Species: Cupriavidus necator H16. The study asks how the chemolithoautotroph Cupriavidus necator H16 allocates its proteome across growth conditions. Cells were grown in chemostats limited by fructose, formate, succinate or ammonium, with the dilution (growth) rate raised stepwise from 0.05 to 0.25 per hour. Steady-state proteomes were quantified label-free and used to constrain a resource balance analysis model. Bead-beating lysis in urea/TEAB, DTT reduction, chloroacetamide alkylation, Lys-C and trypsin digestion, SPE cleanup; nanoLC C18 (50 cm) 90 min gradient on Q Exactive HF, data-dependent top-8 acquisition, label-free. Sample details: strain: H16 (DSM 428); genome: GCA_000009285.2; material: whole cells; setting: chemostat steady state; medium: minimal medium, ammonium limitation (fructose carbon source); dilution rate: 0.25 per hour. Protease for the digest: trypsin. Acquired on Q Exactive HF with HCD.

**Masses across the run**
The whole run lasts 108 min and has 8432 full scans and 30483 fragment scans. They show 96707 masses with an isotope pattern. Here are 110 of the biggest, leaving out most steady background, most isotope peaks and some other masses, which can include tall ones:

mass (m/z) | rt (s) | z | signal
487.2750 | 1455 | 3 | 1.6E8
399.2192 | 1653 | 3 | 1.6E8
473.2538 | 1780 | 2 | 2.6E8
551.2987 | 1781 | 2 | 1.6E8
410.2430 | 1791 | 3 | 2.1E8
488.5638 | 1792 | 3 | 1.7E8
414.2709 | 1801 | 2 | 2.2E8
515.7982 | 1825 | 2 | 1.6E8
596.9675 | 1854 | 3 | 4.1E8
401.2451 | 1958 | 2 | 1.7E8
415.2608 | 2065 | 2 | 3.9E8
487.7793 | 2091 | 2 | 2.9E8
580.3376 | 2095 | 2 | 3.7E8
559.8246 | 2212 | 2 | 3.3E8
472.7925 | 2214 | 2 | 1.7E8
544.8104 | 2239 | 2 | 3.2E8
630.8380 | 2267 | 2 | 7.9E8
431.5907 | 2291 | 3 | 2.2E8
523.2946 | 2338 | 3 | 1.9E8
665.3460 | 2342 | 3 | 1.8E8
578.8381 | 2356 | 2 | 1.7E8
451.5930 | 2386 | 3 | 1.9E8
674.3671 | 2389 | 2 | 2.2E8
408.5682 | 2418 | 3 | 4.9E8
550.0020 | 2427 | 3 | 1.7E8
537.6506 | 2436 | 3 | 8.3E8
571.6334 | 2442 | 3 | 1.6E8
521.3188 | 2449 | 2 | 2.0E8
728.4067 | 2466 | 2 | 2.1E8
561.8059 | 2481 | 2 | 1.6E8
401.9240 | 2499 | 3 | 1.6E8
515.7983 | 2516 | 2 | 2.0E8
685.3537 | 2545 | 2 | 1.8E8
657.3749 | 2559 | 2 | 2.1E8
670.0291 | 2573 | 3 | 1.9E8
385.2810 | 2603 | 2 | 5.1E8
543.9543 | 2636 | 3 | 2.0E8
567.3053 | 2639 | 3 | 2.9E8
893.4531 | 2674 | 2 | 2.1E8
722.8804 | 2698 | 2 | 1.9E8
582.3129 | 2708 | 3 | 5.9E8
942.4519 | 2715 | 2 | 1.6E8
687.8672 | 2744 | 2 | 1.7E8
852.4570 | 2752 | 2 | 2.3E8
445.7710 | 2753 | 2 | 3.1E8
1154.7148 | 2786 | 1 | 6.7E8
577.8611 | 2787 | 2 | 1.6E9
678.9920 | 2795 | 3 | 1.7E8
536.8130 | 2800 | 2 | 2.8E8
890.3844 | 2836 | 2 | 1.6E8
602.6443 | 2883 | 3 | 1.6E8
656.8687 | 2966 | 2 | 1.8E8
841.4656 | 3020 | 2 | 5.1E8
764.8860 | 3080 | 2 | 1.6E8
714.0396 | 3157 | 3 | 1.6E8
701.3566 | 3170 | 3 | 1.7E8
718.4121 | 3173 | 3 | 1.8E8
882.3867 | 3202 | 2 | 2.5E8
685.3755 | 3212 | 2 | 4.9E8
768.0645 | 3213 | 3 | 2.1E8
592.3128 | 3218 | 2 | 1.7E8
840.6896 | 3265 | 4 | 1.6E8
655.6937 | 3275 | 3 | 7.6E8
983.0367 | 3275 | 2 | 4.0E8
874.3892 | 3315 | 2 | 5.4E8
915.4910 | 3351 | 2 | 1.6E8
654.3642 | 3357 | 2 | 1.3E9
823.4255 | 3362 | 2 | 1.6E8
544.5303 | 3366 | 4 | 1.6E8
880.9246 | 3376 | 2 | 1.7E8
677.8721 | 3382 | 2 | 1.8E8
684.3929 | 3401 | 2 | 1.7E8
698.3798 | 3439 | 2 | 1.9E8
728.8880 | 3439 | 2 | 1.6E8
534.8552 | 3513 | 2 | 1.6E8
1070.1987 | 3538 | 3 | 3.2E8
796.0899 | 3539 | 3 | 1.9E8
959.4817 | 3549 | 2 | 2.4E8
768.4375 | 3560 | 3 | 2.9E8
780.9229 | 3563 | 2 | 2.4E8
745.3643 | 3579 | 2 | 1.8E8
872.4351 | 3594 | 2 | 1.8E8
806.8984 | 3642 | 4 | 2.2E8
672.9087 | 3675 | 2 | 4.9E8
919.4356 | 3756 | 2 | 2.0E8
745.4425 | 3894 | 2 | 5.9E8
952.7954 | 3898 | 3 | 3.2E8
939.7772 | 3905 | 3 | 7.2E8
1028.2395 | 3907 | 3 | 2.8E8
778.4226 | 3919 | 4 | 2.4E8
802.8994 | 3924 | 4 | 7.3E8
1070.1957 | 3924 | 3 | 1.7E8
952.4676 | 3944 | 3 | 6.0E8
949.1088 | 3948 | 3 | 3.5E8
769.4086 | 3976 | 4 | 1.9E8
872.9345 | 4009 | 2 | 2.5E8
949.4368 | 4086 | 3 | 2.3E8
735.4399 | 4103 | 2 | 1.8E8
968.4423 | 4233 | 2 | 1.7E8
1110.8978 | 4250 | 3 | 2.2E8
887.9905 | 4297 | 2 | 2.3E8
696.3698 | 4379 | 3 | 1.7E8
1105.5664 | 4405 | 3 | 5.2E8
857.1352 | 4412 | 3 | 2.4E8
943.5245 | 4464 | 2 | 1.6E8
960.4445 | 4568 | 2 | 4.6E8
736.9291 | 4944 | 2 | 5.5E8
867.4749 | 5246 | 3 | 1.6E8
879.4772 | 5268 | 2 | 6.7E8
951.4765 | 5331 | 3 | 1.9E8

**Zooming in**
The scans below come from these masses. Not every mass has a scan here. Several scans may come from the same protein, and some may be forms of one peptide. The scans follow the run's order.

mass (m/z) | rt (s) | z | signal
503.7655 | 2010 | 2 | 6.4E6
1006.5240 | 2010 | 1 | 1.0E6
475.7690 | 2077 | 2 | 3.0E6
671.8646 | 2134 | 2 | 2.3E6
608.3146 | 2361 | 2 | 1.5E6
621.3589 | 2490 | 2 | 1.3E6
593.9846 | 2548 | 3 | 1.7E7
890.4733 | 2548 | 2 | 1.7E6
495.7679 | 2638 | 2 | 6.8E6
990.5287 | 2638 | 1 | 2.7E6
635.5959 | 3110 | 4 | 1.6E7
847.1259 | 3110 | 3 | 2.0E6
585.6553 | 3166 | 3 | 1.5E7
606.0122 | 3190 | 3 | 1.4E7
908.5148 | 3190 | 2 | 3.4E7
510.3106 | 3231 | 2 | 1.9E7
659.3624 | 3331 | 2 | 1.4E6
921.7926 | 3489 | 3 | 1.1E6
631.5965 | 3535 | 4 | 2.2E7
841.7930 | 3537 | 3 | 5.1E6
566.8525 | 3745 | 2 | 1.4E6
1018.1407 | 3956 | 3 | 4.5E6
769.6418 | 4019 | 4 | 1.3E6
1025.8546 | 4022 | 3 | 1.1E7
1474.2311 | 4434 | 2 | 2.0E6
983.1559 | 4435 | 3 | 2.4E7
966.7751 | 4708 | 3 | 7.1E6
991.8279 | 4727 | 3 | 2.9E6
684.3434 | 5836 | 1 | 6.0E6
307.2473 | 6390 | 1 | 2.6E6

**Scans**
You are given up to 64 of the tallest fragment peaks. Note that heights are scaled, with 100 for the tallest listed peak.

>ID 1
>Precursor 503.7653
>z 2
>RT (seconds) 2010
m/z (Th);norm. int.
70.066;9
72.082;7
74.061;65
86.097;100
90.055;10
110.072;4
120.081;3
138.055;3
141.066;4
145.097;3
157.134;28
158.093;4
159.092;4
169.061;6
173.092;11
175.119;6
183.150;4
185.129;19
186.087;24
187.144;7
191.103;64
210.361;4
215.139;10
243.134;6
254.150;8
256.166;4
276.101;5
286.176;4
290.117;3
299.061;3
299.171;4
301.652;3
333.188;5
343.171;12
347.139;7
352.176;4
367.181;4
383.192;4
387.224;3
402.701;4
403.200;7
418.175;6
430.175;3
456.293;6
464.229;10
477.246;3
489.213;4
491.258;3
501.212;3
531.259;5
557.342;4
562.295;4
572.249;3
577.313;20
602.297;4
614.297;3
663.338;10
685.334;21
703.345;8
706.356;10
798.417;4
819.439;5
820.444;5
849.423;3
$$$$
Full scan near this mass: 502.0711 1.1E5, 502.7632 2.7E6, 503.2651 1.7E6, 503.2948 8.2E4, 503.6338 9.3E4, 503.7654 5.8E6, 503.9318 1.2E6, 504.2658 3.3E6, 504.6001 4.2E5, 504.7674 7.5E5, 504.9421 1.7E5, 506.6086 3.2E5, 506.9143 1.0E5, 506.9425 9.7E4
Interpreted peaks: 90.055 y1 +A, 191.103 y2 +T, 185.129 b2 +LA, 256.166 b3 +A, 403.200 b4 +M(ox), 531.259 b5 +Q, 602.297 b6 +A, 703.345 b7 +T, 173.092 y2-H2O, 286.176 y3-H2O, 387.224 y4-H2O, 685.334 b7-H2O, 798.417 b8-H2O, 157.134 a2, 187.144 internal TL-CO, 215.139 internal TL, 276.101 internal M(ox)Q, 290.117 internal AAM(ox), 347.139 internal AM(ox)Q, 418.175 internal AAM(ox)Q, 74.061 imm(T), 86.097 imm(L/I)
Hits:
* LAAM(ox)QATLTA (almost certain, 99%)

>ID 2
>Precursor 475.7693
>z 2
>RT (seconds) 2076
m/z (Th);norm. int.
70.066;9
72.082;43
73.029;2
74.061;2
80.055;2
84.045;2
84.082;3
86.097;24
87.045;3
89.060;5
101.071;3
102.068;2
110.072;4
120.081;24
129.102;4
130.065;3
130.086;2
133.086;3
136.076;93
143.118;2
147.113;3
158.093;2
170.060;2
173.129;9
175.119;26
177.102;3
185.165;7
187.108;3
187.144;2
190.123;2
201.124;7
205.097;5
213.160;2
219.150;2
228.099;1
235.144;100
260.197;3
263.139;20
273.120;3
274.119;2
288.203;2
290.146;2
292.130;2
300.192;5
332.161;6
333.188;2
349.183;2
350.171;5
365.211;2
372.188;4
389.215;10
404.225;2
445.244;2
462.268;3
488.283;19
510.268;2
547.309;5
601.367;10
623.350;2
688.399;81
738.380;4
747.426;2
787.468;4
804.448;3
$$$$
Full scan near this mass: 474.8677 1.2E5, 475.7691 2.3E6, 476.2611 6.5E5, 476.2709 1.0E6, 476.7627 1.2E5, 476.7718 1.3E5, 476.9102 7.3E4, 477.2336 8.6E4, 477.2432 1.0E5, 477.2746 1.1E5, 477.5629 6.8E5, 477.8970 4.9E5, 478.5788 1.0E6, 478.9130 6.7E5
Interpreted peaks: none
Hits: unassigned

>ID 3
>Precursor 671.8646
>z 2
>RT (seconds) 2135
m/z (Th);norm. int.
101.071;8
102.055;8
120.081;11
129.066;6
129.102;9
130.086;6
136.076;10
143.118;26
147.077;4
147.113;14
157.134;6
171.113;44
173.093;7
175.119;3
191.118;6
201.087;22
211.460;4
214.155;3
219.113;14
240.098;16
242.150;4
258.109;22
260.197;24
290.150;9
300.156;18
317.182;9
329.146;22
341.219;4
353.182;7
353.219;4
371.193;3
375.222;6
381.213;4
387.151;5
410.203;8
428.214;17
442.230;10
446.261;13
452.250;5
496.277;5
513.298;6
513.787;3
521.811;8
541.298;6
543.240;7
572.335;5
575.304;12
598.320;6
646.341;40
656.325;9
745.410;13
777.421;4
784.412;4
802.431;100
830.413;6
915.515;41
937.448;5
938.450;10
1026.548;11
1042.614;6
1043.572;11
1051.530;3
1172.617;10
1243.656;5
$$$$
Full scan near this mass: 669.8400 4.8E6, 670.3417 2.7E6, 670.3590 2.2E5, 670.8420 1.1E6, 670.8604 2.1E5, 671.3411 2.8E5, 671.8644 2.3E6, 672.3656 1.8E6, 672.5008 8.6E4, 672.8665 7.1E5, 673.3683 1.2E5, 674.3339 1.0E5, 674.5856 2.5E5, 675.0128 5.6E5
Interpreted peaks: none
Hits: none found

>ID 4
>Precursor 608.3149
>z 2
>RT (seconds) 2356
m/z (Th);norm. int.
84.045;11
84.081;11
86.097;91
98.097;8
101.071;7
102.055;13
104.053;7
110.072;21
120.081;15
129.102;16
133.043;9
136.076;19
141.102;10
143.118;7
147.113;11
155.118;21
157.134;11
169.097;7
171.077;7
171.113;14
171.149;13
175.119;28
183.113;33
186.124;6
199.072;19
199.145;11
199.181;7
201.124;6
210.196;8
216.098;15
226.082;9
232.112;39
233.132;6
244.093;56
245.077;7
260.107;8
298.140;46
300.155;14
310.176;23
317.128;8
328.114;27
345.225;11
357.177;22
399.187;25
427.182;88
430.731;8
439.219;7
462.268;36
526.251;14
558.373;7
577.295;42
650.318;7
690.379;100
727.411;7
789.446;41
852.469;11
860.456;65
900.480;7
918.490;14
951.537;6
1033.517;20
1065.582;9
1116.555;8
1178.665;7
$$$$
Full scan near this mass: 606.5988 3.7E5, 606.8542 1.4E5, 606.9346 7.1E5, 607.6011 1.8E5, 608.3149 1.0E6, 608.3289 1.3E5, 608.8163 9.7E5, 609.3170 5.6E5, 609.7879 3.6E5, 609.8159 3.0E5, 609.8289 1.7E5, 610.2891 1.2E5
Interpreted peaks: 175.119 y1 +R, 462.268 y4 +TSV, 577.295 y5 +D, 690.379 y6 +L, 789.446 y7 +V, 918.490 y8 +E, 1033.517 y9 +D, 183.113 b2 +(+26)-VG, 298.140 b3 +D, 427.182 b4 +E, 526.251 b5 +V, 900.480 y8-H2O, 98.097 a1, 155.118 a2, 399.187 a4, 245.077 internal DE, 84.045 imm(E-H2O), 86.097 imm(L/I), 102.055 imm(E)
Hits:
* (+26)-VGDEVLDTSVR (more likely than not, 80%)
* another sequence or form (less likely, 20%)

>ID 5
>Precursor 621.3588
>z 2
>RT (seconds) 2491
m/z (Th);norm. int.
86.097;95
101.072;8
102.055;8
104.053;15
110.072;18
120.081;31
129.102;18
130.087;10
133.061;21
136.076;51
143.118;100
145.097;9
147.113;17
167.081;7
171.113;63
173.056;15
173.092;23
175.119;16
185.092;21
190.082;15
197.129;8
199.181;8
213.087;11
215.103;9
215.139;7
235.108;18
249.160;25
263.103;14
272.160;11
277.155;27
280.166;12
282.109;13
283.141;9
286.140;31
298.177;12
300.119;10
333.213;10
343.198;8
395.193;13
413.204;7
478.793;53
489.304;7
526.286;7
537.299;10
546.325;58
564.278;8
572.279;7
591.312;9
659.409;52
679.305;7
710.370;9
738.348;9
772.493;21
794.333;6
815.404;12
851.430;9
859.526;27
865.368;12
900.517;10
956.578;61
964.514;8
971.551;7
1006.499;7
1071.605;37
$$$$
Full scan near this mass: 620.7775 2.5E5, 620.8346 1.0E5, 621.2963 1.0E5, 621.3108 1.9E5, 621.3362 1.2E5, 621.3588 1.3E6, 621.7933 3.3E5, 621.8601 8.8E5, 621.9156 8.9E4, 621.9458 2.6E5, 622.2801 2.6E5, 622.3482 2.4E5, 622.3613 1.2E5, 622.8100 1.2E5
Interpreted peaks: 147.113 y1 +K, 333.213 y3 +SV, 489.304 y5 +GV, 546.325 y6 +G, 659.409 y7 +I, 772.493 y8 +L, 859.526 y9 +S, 956.578 y10 +P, 478.793 y10++, 1071.605 y11 +D, 171.113 b2 +AV, 286.140 b3 +D, 129.102 y1-H2O, 130.087 y1-NH3, 143.118 a2, 167.081 internal PS-H2O, 185.092 internal PS, 213.087 internal DP, 215.103 internal VD, 280.166 internal PSL-H2O, 282.109 internal DPS-H2O, 298.177 internal PSL, 300.119 internal DPS, 343.198 internal GVSV, 413.204 internal DPSL, 86.097 imm(L/I)
Hits:
* AVDPSLIGGVSVK (almost certain, 99%)

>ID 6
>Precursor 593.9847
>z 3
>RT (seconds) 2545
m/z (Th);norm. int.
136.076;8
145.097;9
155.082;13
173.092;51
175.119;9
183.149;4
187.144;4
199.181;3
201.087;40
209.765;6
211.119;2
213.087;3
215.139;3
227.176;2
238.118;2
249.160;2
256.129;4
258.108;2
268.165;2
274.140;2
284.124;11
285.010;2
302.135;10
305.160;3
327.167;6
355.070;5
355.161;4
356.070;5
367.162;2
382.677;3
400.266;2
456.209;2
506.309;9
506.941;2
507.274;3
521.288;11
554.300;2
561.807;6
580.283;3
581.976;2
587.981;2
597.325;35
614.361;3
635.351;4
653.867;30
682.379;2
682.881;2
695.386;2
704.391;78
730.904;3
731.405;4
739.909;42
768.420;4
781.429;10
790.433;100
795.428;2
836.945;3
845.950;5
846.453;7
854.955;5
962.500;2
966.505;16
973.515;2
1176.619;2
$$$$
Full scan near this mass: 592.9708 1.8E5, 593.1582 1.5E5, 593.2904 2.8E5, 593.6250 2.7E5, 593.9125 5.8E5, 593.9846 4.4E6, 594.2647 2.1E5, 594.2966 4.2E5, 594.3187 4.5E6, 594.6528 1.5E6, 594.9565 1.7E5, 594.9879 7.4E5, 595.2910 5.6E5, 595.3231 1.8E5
Interpreted peaks: 175.119 y1 +R, 506.309 y4 +ALF, 635.351 y5 +E, 966.505 y8 +PYA, 561.807 y9++ +R, 597.325 y10++ +A, 653.867 y11++ +I, 704.391 y12++ +T, 739.909 y13++ +A, 790.433 y14++ +T, 854.955 y15++ +E, 201.087 b2 +AE, 302.135 b3 +T, 305.160 y2-NH3, 1176.619 y10-NH3, 695.386 y12-H2O++, 730.904 y13-H2O++, 781.429 y14-H2O++, 845.950 y15-H2O++, 284.124 b3-H2O, 355.161 b4-H2O, 456.209 b5-H2O, 173.092 a2, 274.140 a3, 587.981 precursor-H2O+++, 187.144 internal TI-CO, 215.139 internal TI, 136.076 imm(Y), 731.405 y13-H2O++ 13C, 846.453 y15-H2O++ 13C
Hits:
* AETATIARPYAEALFR (almost certain, 99%)

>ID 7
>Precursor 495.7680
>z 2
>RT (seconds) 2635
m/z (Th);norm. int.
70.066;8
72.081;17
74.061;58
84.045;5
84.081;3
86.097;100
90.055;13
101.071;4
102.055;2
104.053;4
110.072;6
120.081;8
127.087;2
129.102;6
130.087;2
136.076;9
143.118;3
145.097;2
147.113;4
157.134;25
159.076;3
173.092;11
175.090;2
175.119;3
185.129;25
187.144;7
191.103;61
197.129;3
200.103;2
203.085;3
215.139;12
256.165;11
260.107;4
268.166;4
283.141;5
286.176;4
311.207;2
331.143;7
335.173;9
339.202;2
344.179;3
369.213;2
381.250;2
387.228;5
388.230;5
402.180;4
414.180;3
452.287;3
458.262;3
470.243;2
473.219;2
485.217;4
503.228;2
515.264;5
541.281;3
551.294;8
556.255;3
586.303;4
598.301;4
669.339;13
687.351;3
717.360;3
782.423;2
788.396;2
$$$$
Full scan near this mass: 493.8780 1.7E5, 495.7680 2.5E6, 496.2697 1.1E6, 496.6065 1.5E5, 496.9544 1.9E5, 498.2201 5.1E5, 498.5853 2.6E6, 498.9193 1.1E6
Relative to scan 1, this peptide measures about 15.99 Da lighter. Shared peaks include scan 1's b2, b3, y1 and y2. Moved by the same mass: scan 1's b5 to 515.264, b6 to 586.303, b7 to 687.351.
Interpreted peaks: 90.055 y1 +A, 191.103 y2 +T, 185.129 b2 +LA, 256.165 b3 +A, 515.264 b5 +MQ, 586.303 b6 +A, 687.351 b7 +T, 173.092 y2-H2O, 286.176 y3-H2O, 387.228 y4-H2O, 458.262 y5-H2O, 717.360 y7-H2O, 788.396 y8-H2O, 669.339 b7-H2O, 782.423 b8-H2O, 157.134 a2, 175.090 internal AM-CO, 187.144 internal TL-CO, 197.129 internal TL-H2O, 200.103 internal QA, 203.085 internal AM, 215.139 internal TL, 260.107 internal MQ, 331.143 internal AMQ, 402.180 internal AAMQ, 74.061 imm(T), 84.045 imm(Q-NH3), 86.097 imm(L/I), 101.071 imm(Q), 104.053 imm(M)
Hits:
* LAAMQATLTA (almost certain, 99%)

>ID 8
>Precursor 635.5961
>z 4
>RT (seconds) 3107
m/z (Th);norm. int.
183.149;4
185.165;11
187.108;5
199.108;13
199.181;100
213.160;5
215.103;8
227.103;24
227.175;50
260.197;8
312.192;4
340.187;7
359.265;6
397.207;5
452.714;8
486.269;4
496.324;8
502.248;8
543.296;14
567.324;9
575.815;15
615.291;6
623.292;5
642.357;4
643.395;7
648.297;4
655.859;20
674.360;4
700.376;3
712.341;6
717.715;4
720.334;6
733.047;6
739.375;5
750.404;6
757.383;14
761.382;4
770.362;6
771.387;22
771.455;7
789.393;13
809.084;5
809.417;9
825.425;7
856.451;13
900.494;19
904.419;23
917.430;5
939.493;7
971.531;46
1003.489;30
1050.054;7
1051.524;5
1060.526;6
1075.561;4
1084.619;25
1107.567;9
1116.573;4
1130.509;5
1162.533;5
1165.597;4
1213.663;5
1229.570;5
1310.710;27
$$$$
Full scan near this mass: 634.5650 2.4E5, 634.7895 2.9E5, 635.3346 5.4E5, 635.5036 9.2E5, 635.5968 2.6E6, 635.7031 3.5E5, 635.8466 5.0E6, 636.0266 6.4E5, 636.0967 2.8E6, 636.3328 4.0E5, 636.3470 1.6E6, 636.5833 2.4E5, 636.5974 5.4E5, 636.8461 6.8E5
Interpreted peaks: 260.197 y2 +LK, 359.265 y3 +V, 496.324 y4 +H, 643.395 y5 +F, 771.455 y6 +Q, 900.494 y7 +E, 971.531 y8 +A, 486.269 y8++, 1084.619 y9 +I, 1213.663 y10 +E, 1310.710 y11 +P, 655.859 y11++, 1050.054 y18++, 700.376 y18+++, 1107.567 y19++ +D, 227.175 b2 +LL, 1075.561 y19-CH4SO++, 199.181 a2, 185.165 internal LV-CO, 187.108 internal VD-CO, 199.108 internal PE-CO, 213.160 internal LV, 215.103 internal VD, 227.103 internal PE, 340.187 internal PEI
Hits:
* LLVDN(deam)GRLTVM(ox)PEIAEQFHVLK (highly likely, 90%)

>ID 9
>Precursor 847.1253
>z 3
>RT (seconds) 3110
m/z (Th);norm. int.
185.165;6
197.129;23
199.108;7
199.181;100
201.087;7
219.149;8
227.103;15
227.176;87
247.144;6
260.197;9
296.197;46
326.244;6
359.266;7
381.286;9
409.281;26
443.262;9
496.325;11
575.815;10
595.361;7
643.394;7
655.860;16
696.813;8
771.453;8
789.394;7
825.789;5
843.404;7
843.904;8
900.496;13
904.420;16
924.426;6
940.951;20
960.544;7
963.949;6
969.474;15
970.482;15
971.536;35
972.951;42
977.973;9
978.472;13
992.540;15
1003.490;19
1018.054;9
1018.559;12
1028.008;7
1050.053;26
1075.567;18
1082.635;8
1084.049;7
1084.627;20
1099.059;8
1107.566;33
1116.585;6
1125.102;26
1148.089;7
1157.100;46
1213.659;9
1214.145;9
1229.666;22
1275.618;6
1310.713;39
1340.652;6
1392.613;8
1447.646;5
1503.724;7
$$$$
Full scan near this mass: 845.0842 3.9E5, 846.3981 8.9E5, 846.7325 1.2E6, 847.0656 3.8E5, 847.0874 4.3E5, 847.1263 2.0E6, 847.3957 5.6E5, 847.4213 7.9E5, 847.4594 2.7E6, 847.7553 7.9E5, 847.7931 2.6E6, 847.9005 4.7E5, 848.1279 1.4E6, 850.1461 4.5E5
Same neutral mass as scan 8, in a different charge state and at about the same time. The peaks in common include that scan's y7, y8, y9, y10, y11, y11++, y18++ and y19++.
Interpreted peaks: 260.197 y2 +LK, 359.266 y3 +V, 496.325 y4 +H, 643.394 y5 +F, 771.453 y6 +Q, 900.496 y7 +E, 971.536 y8 +A, 1084.627 y9 +I, 1213.659 y10 +E, 1310.713 y11 +P, 655.860 y11++, 992.540 y17++, 1050.053 y18++ +N(deam), 1107.566 y19++ +D, 1157.100 y20++ +V, 227.176 b2 +LL, 326.244 b3 +V, 1229.666 b11, 960.544 y17-CH4SO++, 1018.054 y18-CH4SO++, 1075.567 y19-CH4SO++, 1099.059 y19-NH3++, 1125.102 y20-CH4SO++, 1148.089 y20-H2O++, 199.181 a2, 825.789 precursor-CH4SO+++, 199.108 internal PE-CO, 201.087 internal AE, 227.103 internal PE, 1018.559 y18-CH4SO++ 13C
Hits:
* LLVDN(deam)GRLTVM(ox)PEIAEQFHVLK (almost certain, 98%)

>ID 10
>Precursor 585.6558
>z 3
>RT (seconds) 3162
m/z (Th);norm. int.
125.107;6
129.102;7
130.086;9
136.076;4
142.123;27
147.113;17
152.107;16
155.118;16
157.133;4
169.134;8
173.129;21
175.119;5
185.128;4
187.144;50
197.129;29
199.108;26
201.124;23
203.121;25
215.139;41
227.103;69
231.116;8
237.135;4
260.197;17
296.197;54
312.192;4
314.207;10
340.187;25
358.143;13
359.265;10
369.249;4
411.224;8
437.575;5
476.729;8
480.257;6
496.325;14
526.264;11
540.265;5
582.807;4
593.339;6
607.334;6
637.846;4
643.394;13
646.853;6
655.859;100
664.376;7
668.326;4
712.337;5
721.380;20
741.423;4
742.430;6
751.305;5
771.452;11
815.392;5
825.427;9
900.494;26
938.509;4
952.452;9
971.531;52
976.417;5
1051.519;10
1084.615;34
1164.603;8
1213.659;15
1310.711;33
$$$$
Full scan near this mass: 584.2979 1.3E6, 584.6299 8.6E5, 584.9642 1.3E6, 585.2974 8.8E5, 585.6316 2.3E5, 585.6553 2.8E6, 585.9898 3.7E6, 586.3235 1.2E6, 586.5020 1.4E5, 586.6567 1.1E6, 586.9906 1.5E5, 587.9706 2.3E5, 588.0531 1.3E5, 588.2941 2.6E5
Against scan 9, this peptide measures about 784.41 Da lighter. The peaks in common include that scan's y5, y6, y7, y8, y9, y10, y11 and y11++.
Interpreted peaks: 147.113 y1 +K, 260.197 y2 +L, 359.265 y3 +V, 496.325 y4 +H, 643.394 y5 +F, 771.452 y6 +Q, 900.494 y7 +E, 971.531 y8 +A, 1084.615 y9 +I, 1213.659 y10 +E, 607.334 y10++, 1310.711 y11 +P, 655.859 y11++, 721.380 y12++ +M, 215.139 b2 +LT, 314.207 b3 +V, 129.102 y1-H2O, 130.086 y1-NH3, 646.853 y11-H2O++, 197.129 b2-H2O, 296.197 b3-H2O, 187.144 a2, 157.133 internal IA-CO, 173.129 internal TV-CO, 185.128 internal IA, 199.108 internal PE-CO, 201.124 internal TV, 203.121 internal VM-CO, 227.103 internal PE, 231.116 internal VM, 237.135 internal HV, 340.187 internal PEI, 358.143 internal MPE, 411.224 internal PEIA, 540.265 internal PEIAE, 668.326 internal PEIAEQ
Hits:
* LTVMPEIAEQFHVLK (almost certain, 99%)

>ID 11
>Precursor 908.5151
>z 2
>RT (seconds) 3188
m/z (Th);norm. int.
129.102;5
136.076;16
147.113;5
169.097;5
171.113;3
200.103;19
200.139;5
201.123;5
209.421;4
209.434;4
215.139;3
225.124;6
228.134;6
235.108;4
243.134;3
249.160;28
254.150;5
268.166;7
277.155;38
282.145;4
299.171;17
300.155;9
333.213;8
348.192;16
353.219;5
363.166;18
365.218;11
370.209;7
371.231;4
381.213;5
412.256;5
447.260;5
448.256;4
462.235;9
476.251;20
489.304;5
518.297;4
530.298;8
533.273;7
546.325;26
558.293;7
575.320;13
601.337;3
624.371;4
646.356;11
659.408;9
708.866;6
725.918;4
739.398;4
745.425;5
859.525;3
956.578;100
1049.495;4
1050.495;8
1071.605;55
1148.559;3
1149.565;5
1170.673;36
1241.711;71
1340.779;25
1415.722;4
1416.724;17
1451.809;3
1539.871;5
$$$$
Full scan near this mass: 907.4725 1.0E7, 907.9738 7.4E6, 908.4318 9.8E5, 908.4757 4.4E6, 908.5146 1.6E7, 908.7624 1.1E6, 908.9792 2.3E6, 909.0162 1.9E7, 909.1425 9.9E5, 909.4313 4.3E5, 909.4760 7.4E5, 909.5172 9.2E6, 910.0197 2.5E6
Relative to scan 5, this peptide measures about 574.31 Da heavier. The peaks in common include scan 5's y1, y3, y5, y6, y7, y9, y10 and y11. Shifted by that mass: that scan's b2 to 745.425 (b7 here).
Interpreted peaks: 147.113 y1 +K, 333.213 y3 +SV, 489.304 y5 +GV, 546.325 y6 +G, 659.408 y7 +I, 859.525 y9 +SL, 956.578 y10 +P, 1071.605 y11 +D, 1170.673 y12 +V, 1241.711 y13 +A, 1340.779 y14 +V, 1539.871 y16 +AQ, 277.155 b2 +LY, 348.192 b3 +A, 476.251 b4 +Q, 575.320 b5 +V, 646.356 b6 +A, 745.425 b7 +V, 129.102 y1-H2O, 1451.809 y15-NH3, 725.918 y15-H2O++, 558.293 b5-NH3, 249.160 a2, 448.256 a4, 171.113 internal VA, 200.103 internal AQ, 200.139 internal QV-CO, 201.123 internal SL, 228.134 internal QV, 235.108 internal YA, 299.171 internal AQV, 363.166 internal YAQ, 370.209 internal AQVA, 371.231 internal SLIG, 462.235 internal YAQV, 136.076 imm(Y)
Hits:
* LYAQVAVDPSLIGGVSVK (almost certain, 99%)
Likely interfering peptide: ELGVPAVVGC(cam)GDATDILK, 2+, precursor 907.47. Ions: 243.134 b2, 300.155 b3, 1049.495 y10, 1148.559 y11, 1415.722 y14

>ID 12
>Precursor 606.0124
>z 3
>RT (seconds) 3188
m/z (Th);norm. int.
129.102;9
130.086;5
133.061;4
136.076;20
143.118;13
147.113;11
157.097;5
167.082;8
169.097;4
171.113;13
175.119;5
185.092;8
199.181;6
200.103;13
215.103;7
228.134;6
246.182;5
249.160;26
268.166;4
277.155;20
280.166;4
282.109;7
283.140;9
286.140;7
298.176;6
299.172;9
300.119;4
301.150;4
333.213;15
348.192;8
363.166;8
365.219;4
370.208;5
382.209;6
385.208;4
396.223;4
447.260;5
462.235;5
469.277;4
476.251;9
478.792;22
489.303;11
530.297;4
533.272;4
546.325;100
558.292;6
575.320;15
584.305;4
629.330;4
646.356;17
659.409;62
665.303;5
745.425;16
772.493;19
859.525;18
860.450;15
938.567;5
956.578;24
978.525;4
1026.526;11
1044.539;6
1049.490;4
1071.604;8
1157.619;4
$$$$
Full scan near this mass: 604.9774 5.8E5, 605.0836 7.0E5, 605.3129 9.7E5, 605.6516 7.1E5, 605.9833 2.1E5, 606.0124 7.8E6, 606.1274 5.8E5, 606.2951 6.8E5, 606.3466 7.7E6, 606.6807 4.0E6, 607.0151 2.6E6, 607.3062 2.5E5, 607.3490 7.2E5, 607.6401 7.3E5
The same neutral mass as scan 11, at another charge and at about the same time. Shared peaks include that scan's y1, y3, y5, y6, y7, y9, y10 and y11.
Interpreted peaks: 147.113 y1 +K, 246.182 y2 +V, 333.213 y3 +S, 489.303 y5 +GV, 546.325 y6 +G, 659.409 y7 +I, 772.493 y8 +L, 859.525 y9 +S, 956.578 y10 +P, 478.792 y10++, 1071.604 y11 +D, 277.155 b2 +LY, 348.192 b3 +A, 476.251 b4 +Q, 575.320 b5 +V, 646.356 b6 +A, 745.425 b7 +V, 860.450 b8 +D, 1044.539 b10 +PS, 1157.619 b11 +L, 129.102 y1-H2O, 130.086 y1-NH3, 938.567 y10-H2O, 558.292 b5-NH3, 629.330 b6-NH3, 1026.526 b10-H2O, 249.160 a2, 143.118 internal VA-CO, 157.097 internal GV, 167.082 internal PS-H2O, 171.113 internal VA, 185.092 internal PS, 200.103 internal AQ, 215.103 internal VD, 228.134 internal QV, 280.166 internal PSL-H2O, 282.109 internal DPS-H2O, 286.140 internal AVD, 298.176 internal PSL, 299.172 internal AQV, 300.119 internal DPS, 301.150 internal GGVS, 363.166 internal YAQ, 370.208 internal AQVA, 385.208 internal VAVD, 462.235 internal YAQV, 136.076 imm(Y)
Hits:
* LYAQVAVDPSLIGGVSVK (almost certain, 99%)

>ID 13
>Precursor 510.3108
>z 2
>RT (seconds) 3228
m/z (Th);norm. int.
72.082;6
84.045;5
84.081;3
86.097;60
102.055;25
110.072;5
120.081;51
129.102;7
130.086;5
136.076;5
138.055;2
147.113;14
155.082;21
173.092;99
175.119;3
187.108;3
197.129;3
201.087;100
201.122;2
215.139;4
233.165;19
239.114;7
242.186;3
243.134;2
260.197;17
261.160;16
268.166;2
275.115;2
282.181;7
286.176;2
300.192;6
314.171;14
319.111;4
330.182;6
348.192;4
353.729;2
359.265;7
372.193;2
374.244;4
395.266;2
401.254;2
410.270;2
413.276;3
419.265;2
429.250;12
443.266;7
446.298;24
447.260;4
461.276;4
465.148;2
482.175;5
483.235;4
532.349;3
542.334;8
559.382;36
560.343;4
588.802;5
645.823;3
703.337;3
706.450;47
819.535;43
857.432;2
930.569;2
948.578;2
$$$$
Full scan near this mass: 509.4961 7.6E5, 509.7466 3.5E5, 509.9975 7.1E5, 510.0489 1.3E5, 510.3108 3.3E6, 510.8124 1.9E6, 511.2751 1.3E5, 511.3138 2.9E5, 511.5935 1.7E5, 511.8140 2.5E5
Interpreted peaks: 147.113 y1 +K, 260.197 y2 +L, 359.265 y3 +V, 446.298 y4 +S, 559.382 y5 +L, 706.450 y6 +F, 353.729 y6++, 819.535 y7 +L, 410.270 y7++, 948.578 y8 +E, 201.087 b2 +AE, 314.171 b3 +L, 129.102 y1-H2O, 130.086 y1-NH3, 242.186 y2-H2O, 215.139 y4-NH3++, 930.569 y8-H2O, 173.092 a2, 286.176 a3, 187.108 internal SV, 201.122 internal LS, 233.165 internal LF-CO, 243.134 internal EL, 261.160 internal LF, 282.181 internal LSV-H2O, 300.192 internal LSV, 330.182 internal FLS-H2O, 348.192 internal FLS, 374.244 internal LFL, 413.276 internal LSVL, 447.260 internal FLSV, 461.276 internal LFLS, 72.082 imm(V), 84.045 imm(E-H2O), 84.081 imm(K-NH3), 86.097 imm(L/I), 102.055 imm(E), 120.081 imm(F)
Hits:
* AELFLSVLK (almost certain, 99%)

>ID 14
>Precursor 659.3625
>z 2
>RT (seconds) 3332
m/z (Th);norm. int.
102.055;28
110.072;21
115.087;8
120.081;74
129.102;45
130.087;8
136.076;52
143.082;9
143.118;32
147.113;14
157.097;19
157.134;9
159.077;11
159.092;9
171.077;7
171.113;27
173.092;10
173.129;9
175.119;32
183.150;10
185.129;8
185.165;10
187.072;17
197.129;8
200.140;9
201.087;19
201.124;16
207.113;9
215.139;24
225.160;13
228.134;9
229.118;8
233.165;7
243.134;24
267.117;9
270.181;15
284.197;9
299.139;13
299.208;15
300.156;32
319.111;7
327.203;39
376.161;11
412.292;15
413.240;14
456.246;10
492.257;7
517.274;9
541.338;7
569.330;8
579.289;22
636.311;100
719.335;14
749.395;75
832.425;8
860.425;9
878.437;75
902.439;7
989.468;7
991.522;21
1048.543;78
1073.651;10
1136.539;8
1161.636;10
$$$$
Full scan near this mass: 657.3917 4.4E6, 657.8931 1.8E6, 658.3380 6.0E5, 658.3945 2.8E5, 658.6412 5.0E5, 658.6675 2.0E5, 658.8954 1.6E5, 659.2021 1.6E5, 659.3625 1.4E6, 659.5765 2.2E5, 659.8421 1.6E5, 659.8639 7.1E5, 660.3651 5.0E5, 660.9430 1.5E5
Interpreted peaks: 147.113 y1 +K, 171.113 b2 +AV, 284.197 b3 +L, 413.240 b4 +E, 129.102 y1-H2O, 130.087 y1-NH3, 200.140 y2-H2O, 201.124 y2-NH3, 143.118 a2, 102.055 imm(E)
Hits:
* AVLERM(ox)GVDLAK (about even, 60%)
* another sequence or form (about even, 40%)

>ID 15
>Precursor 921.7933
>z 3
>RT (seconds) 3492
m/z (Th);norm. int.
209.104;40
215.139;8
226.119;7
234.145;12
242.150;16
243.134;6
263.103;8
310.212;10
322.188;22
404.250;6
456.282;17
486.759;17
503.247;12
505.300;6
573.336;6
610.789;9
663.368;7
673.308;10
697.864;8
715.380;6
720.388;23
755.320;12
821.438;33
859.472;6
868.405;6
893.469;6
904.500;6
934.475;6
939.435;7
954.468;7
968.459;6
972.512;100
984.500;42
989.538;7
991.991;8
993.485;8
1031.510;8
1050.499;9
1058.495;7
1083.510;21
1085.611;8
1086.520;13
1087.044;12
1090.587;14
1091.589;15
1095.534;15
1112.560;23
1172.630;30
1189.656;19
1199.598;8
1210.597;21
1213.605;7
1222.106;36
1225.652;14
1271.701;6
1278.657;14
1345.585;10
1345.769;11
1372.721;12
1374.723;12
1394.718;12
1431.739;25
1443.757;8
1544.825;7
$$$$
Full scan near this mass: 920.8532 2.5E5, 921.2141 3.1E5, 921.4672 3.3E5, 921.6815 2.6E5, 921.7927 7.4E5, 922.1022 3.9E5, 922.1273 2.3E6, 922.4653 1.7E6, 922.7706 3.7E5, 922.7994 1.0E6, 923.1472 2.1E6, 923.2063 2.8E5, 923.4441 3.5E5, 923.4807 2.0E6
Interpreted peaks: 972.512 y9, 486.759 y9++, 1172.630 y11 +SL, 1271.701 y12 +V, 954.468 b9, 1083.510 b10 +E, 673.308 b12++ +FD
Hits:
* GPVHYADTLEFDFVSLPQETSLAAR (highly likely, 90%)

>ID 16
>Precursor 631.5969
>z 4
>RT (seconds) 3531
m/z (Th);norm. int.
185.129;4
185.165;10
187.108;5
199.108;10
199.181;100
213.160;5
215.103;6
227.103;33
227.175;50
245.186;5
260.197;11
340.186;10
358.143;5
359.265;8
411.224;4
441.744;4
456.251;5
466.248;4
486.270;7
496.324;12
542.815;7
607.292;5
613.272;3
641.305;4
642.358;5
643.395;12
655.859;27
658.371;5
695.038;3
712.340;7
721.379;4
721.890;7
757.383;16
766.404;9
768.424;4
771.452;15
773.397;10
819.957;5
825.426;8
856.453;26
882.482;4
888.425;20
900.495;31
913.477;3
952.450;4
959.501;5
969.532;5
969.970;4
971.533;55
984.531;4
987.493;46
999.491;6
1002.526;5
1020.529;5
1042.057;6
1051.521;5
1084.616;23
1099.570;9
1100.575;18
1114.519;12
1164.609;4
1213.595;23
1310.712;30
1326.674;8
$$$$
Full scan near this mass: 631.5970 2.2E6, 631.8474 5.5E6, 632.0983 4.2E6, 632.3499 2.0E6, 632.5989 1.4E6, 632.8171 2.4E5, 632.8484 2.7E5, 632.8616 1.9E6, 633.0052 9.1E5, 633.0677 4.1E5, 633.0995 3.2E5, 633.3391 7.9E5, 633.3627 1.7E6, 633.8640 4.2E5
Against scan 9, the neutral mass is about 16.00 Da lighter. Recurring here: scan 9's y2, y3, y4, y5, y6, y7, y8 and y9. Shifted by that mass, divided by the ion's charge: that scan's y18++ to 1042.057, y19++ to 1099.570.
Interpreted peaks: 260.197 y2 +LK, 359.265 y3 +V, 496.324 y4 +H, 643.395 y5 +F, 771.452 y6 +Q, 900.495 y7 +E, 971.533 y8 +A, 486.270 y8++, 1084.616 y9 +I, 542.815 y9++, 721.379 y12++ +MPE, 1042.057 y18++, 695.038 y18+++, 1099.570 y19++ +D, 766.404 y20+++ +V, 227.175 b2 +LL, 1310.712 b12, 655.859 b12++, 882.482 y7-H2O, 441.744 y7-H2O++, 199.181 a2, 185.129 internal IA, 185.165 internal LV-CO, 187.108 internal VD-CO, 199.108 internal PE-CO, 213.160 internal LV, 215.103 internal VD, 227.103 internal PE, 340.186 internal PEI, 358.143 internal MPE, 411.224 internal PEIA
Hits:
* LLVDN(deam)GRLTVMPEIAEQFHVLK (highly likely, 90%)

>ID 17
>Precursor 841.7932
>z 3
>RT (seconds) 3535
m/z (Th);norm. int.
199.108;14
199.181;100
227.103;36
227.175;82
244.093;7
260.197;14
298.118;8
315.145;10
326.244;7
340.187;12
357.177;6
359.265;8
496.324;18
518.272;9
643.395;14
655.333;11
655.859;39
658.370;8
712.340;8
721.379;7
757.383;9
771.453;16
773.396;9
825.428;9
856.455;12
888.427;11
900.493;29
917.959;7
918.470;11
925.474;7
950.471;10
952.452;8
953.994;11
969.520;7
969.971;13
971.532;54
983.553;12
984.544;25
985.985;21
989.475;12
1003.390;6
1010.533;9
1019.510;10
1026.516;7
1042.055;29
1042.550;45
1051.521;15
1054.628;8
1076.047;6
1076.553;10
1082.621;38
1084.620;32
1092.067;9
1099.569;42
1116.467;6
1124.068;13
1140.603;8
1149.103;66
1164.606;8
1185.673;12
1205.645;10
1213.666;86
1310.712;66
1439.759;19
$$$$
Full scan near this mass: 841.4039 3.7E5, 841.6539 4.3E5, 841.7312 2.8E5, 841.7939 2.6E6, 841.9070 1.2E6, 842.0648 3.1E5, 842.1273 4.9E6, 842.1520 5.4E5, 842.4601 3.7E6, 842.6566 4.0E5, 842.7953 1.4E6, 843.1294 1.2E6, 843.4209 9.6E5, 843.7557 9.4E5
Same neutral mass as scan 16, in a different charge state and at about the same time. The peaks in common include that scan's y5, y6, y7, y8, y9, y12++, y18++ and y19++.
Interpreted peaks: 260.197 y2 +LK, 359.265 y3 +V, 496.324 y4 +H, 643.395 y5 +F, 771.453 y6 +Q, 900.493 y7 +E, 971.532 y8 +A, 1084.620 y9 +I, 721.379 y12++ +MPE, 984.544 y17++, 1042.055 y18++ +N(deam), 1099.569 y19++ +D, 1149.103 y20++ +V, 1205.645 y21++ +L, 227.175 b2 +LL, 326.244 b3 +V, 983.553 b9, 1082.621 b10 +V, 1213.666 b11 +M, 1310.712 b12 +P, 655.859 b12++, 1439.759 b13 +E, 199.181 a2, 1054.628 a10, 1185.673 a11, 199.108 internal PE-CO, 227.103 internal PE, 340.187 internal PEI, 1042.550 y18++ 13C
Hits:
* LLVDN(deam)GRLTVMPEIAEQFHVLK (almost certain, 99%)

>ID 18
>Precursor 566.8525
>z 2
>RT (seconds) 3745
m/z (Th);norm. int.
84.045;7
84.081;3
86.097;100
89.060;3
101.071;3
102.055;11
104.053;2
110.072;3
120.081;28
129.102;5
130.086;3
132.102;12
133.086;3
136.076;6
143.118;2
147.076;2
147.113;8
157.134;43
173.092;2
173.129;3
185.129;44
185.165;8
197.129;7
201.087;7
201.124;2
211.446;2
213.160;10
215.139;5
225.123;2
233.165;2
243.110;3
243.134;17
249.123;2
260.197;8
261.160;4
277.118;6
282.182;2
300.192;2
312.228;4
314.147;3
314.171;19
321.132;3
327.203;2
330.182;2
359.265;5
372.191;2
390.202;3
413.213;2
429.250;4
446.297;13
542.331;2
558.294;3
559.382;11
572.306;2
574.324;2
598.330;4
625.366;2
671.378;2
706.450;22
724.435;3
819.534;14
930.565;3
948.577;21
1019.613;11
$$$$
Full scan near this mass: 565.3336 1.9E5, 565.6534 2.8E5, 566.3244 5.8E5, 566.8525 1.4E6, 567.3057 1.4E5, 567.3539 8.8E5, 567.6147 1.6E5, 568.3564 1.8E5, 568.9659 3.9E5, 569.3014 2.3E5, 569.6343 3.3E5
Compared with scan 13, the neutral mass is about 113.08 Da heavier. Recurring here: that scan's y1, y2, y3, y4, y5, y6, y7 and y8. Moved by the same mass: that scan's b2 to 314.171 (b3 here).
Interpreted peaks: 147.113 y1 +K, 260.197 y2 +L, 359.265 y3 +V, 446.297 y4 +S, 559.382 y5 +L, 706.450 y6 +F, 819.534 y7 +L, 948.577 y8 +E, 1019.613 y9 +A, 185.129 b2 +LA, 314.171 b3 +E, 574.324 b5 +LF, 129.102 y1-H2O, 130.086 y1-NH3, 930.565 y8-H2O, 157.134 a2, 173.092 internal AE-CO, 173.129 internal LS-CO, 185.165 internal VL-CO, 201.087 internal AE, 201.124 internal LS, 213.160 internal VL, 215.139 internal EL-CO, 225.123 internal EL-H2O, 233.165 internal LF-CO, 243.134 internal EL, 261.160 internal LF, 282.182 internal LSV-H2O, 300.192 internal LSV, 372.191 internal ELF-H2O, 390.202 internal ELF, 84.045 imm(E-H2O), 84.081 imm(K-NH3), 86.097 imm(L/I), 102.055 imm(E), 120.081 imm(F)
Hits:
* LAELFLSVLK (almost certain, 99%)

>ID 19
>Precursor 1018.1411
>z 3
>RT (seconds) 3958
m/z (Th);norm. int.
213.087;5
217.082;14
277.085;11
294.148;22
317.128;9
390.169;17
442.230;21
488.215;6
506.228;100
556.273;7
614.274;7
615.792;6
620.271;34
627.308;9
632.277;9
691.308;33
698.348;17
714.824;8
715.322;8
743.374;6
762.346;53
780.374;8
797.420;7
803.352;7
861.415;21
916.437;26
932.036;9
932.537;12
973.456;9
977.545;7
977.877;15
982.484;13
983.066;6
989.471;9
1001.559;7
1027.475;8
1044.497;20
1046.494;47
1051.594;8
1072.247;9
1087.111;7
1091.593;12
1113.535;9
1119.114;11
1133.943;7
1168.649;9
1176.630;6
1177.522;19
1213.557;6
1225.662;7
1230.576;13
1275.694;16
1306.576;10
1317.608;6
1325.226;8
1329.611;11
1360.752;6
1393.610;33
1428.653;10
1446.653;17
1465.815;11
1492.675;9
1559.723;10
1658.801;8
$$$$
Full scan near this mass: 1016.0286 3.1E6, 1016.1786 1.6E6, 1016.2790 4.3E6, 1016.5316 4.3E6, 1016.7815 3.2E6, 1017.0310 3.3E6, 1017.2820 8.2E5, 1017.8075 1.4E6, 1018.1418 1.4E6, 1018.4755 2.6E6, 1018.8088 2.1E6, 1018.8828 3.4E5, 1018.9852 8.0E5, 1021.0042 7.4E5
Interpreted peaks: 294.148 y2 +M(ox)K, 506.228 y4 +PD, 620.271 y5 +N, 691.308 y6 +A, 762.346 y7 +A, 861.415 y8 +V, 989.471 y9 +Q, 1046.494 y10 +G, 1306.576 y12 +EM, 1393.610 y13 +S, 1492.675 y14 +V, 803.352 b9, 916.437 b10 +L, 973.456 b11 +G, 1044.497 b12 +A, 1230.576 b13 +W, 1317.608 b14 +S, 1446.653 b15 +E, 1559.723 b16 +L, 1658.801 b17 +V, 442.230 y4-CH4SO, 488.215 y4-H2O, 556.273 y5-CH4SO, 627.308 y6-CH4SO, 698.348 y7-CH4SO, 797.420 y8-CH4SO, 1113.535 y11-CH4SO, 1329.611 y13-CH4SO, 614.274 b7-H2O, 1027.475 b12-NH3, 1213.557 b13-NH3, 213.087 internal PD, 217.082 internal SE, 317.128 internal MGQ
Hits:
* VASESSAGNLGAWSELVSEMGQVAANPDM(ox)K with an M+1 precursor (almost certain, 99%)

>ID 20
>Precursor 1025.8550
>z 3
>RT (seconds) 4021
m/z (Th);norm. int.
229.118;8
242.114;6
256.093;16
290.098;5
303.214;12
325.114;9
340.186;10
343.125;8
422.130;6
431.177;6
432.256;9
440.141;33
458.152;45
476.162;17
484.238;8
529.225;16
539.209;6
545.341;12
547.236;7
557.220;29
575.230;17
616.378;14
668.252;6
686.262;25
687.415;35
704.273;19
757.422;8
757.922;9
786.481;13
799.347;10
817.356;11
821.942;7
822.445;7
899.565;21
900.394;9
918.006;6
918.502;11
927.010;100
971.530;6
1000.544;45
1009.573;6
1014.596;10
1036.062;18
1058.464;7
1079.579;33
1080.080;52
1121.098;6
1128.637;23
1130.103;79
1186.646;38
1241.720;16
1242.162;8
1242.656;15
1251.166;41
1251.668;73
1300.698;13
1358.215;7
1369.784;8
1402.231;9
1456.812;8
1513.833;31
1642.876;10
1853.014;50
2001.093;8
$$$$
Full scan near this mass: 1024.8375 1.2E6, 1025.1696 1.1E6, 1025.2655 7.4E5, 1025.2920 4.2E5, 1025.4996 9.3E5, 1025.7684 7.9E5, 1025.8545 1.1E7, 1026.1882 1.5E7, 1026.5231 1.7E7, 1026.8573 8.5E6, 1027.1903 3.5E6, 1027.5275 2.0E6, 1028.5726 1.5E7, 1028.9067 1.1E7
Interpreted peaks: 303.214 y2 +RK, 432.256 y3 +E, 545.341 y4 +L, 616.378 y5 +A, 687.415 y6 +A, 786.481 y7 +V, 899.565 y8 +L, 1014.596 y9 +D, 1128.637 y10 +N, 1241.720 y11 +L, 1369.784 y12 +Q, 1456.812 y13 +S, 1513.833 y14 +G, 757.422 y14++, 1642.876 y15 +E, 821.942 y15++, 1853.014 y17 +PL, 927.010 y17++, 1000.544 y18++ +F, 1036.062 y19++ +A, 1079.579 y20++ +S, 1130.103 y21++ +T, 1186.646 y22++ +I, 1251.166 y23++ +E, 1300.698 y24++ +V, 1358.215 y25++ +D, 476.162 b5, 575.230 b6 +V, 704.273 b7 +E, 817.356 b8 +I, 918.006 y17-H2O++, 918.502 y17-NH3++, 1121.098 y21-H2O++, 1242.162 y23-H2O++, 1242.656 y23-NH3++, 256.093 b3-H2O, 343.125 b4-H2O, 458.152 b5-H2O, 557.220 b6-H2O, 686.262 b7-H2O, 799.347 b8-H2O, 900.394 b9-H2O, 1058.464 b11-H2O, 547.236 a6, 229.118 internal VE, 290.098 internal SSD, 340.186 internal PLE, 431.177 internal SDVE, 484.238 internal PLEGS, 757.922 y14++ 13C, 822.445 y15++ 13C, 1080.080 y20++ 13C, 1251.668 y23++ 13C
Hits:
* EGSSDVEITSAFPLEGSQLNDLVAALERK (almost certain, 99%)

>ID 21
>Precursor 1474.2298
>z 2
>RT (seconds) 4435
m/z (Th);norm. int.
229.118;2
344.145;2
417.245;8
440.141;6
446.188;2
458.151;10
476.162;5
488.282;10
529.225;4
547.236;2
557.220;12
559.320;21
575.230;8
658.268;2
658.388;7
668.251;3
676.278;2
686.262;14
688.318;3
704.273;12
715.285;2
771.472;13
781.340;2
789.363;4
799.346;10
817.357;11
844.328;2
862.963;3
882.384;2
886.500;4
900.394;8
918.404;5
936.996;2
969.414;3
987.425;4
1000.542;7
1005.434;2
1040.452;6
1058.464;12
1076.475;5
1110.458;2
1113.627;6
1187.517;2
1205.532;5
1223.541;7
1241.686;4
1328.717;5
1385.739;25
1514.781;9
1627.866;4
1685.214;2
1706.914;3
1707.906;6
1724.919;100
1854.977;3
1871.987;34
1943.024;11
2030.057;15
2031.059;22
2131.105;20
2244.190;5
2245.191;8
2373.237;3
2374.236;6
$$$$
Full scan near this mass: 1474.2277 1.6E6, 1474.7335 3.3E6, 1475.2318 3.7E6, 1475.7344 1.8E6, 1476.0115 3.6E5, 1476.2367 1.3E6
Relative to scan 20, the neutral mass is about 128.10 Da lighter. Recurring here: that scan's b5, b6, b7 and b8. Shifted by that mass: that scan's y4 to 417.245 (y3 here), y5 to 488.282 (y4 here), y6 to 559.320 (y5 here), y7 to 658.388 (y6 here), y8 to 771.472 (y7 here).
Interpreted peaks: 417.245 y3 +LER, 488.282 y4 +A, 559.320 y5 +A, 658.388 y6 +V, 771.472 y7 +L, 886.500 y8 +D, 1000.542 y9 +N, 1113.627 y10 +L, 1241.686 y11 +Q, 1328.717 y12 +S, 1385.739 y13 +G, 1514.781 y14 +E, 1627.866 y15 +L, 1724.919 y16 +P, 862.963 y16++, 1871.987 y17 +F, 1943.024 y18 +A, 2030.057 y19 +S, 2131.105 y20 +T, 2244.190 y21 +I, 2373.237 y22 +E, 476.162 b5, 575.230 b6 +V, 704.273 b7 +E, 817.357 b8 +I, 918.404 b9 +T, 1005.434 b10 +S, 1076.475 b11 +A, 1223.541 b12 +F, 1706.914 y16-H2O, 1707.906 y16-NH3, 458.151 b5-H2O, 557.220 b6-H2O, 686.262 b7-H2O, 799.346 b8-H2O, 900.394 b9-H2O, 987.425 b10-H2O, 1058.464 b11-H2O, 1205.532 b12-H2O, 547.236 a6, 676.278 a7, 789.363 a8, 229.118 internal VE, 344.145 internal DVE, 2031.059 y19 13C, 2245.191 y21 13C, 2374.236 y22 13C
Hits:
* EGSSDVEITSAFPLEGSQLNDLVAALER (almost certain, 99%)

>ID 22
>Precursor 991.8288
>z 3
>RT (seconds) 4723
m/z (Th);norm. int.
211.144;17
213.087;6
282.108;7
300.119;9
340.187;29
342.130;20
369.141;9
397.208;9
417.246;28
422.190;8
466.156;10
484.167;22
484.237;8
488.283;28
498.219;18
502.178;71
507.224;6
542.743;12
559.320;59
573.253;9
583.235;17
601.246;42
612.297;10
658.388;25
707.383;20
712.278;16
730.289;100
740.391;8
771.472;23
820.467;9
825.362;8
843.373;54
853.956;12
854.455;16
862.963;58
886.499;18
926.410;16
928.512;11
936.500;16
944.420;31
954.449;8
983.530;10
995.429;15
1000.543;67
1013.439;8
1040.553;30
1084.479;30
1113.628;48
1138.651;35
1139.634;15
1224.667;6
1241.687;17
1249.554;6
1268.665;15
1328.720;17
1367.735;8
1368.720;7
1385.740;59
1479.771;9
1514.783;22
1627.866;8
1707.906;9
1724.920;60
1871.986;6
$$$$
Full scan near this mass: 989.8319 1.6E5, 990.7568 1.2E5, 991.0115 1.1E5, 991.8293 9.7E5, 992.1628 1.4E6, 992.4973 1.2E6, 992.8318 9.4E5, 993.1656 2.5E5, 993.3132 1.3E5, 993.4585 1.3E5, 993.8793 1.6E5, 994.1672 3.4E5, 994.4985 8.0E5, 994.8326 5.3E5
Relative to scan 21, this peptide measures about 26.02 Da heavier. Recurring here: that scan's y11, y12, y13, y14, y15, y16, y16++ and y17. Moved by the same mass: scan 21's b5 to 502.178, b6 to 601.246, b7 to 730.289, b8 to 843.373, b9 to 944.420.
Interpreted peaks: 417.246 y3 +LER, 488.283 y4 +A, 559.320 y5 +A, 658.388 y6 +V, 771.472 y7 +L, 886.499 y8 +D, 1000.543 y9 +N, 1113.628 y10 +L, 1241.687 y11 +Q, 1328.720 y12 +S, 1385.740 y13 +G, 1514.783 y14 +E, 1627.866 y15 +L, 1724.920 y16 +P, 862.963 y16++, 1871.986 y17 +F, 936.500 y17++, 213.087 b2 +(+26)-EG, 300.119 b3 +S, 502.178 b5 +SD, 601.246 b6 +V, 730.289 b7 +E, 843.373 b8 +I, 944.420 b9 +T, 1249.554 b12 +SAF, 1224.667 y11-NH3, 1367.735 y13-H2O, 1368.720 y13-NH3, 1707.906 y16-NH3, 853.956 y16-H2O++, 854.455 y16-NH3++, 282.108 b3-H2O, 369.141 b4-H2O, 484.167 b5-H2O, 583.235 b6-H2O, 712.278 b7-H2O, 825.362 b8-H2O, 926.410 b9-H2O, 1013.439 b10-H2O, 1084.479 b11-H2O, 573.253 a6, 211.144 internal PL, 340.187 internal PLE, 397.208 internal PLEG, 484.237 internal PLEGS, 612.297 internal PLEGSQ
Hits:
* (+26)-EGSSDVEITSAFPLEGSQLNDLVAALER (highly likely, 90%)

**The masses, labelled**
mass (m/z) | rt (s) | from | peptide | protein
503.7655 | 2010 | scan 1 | LAAM(ox)QATLTA | atpH
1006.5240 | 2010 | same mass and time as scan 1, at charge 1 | LAAM(ox)QATLTA | atpH
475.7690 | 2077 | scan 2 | no label | -
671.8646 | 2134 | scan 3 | no label | -
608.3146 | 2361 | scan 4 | (+26)-VGDEVLDTSVR (uncertain) | atpH, if the peptide is right
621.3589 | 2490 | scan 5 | AVDPSLIGGVSVK | atpH
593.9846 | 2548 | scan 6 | AETATIARPYAEALFR | atpH
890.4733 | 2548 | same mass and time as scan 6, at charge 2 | AETATIARPYAEALFR | atpH
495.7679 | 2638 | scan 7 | LAAMQATLTA | atpH
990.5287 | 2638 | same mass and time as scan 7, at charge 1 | LAAMQATLTA | atpH
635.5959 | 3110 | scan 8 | LLVDN(deam)GRLTVM(ox)PEIAEQFHVLK | atpH
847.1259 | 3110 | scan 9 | LLVDN(deam)GRLTVM(ox)PEIAEQFHVLK | atpH
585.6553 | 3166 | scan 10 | LTVMPEIAEQFHVLK | atpH
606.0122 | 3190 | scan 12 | LYAQVAVDPSLIGGVSVK | atpH
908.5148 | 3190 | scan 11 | LYAQVAVDPSLIGGVSVK | atpH
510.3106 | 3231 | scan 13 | AELFLSVLK | atpH
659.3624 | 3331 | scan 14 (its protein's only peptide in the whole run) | AVLERM(ox)GVDLAK (uncertain) | Fimbrial assembly protein (A0A1U9V1A0), if the peptide is right (rests on one peptide)
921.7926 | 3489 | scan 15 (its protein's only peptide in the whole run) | GPVHYADTLEFDFVSLPQETSLAAR | LysR family transcriptional regulator (Q0K939) (rests on one peptide)
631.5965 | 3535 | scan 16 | LLVDN(deam)GRLTVMPEIAEQFHVLK | atpH
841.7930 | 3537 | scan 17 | LLVDN(deam)GRLTVMPEIAEQFHVLK | atpH
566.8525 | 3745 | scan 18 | LAELFLSVLK | atpH
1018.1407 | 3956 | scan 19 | VASESSAGNLGAWSELVSEMGQVAANPDM(ox)K with an M+1 precursor | atpH
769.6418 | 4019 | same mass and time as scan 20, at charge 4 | EGSSDVEITSAFPLEGSQLNDLVAALERK | atpH
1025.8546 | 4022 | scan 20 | EGSSDVEITSAFPLEGSQLNDLVAALERK | atpH
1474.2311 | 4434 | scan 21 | EGSSDVEITSAFPLEGSQLNDLVAALER | atpH
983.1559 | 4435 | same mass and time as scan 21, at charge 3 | EGSSDVEITSAFPLEGSQLNDLVAALER | atpH
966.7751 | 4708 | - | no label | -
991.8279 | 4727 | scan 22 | (+26)-EGSSDVEITSAFPLEGSQLNDLVAALER | atpH
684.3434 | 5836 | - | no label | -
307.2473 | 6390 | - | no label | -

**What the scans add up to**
- Scans 1, 5, 6, 7, 8, 9, 10, 11, 12, 13, 16, 17, 18, 19, 20, 21 and 22: 11 peptides of ATP synthase subunit delta (atpH, Q0K5M4). These scans cover residues 2-47, 60-69, 82-103, 107-135, 140-157 and 171-180 of its 180 residues. Scan 4 may belong here too.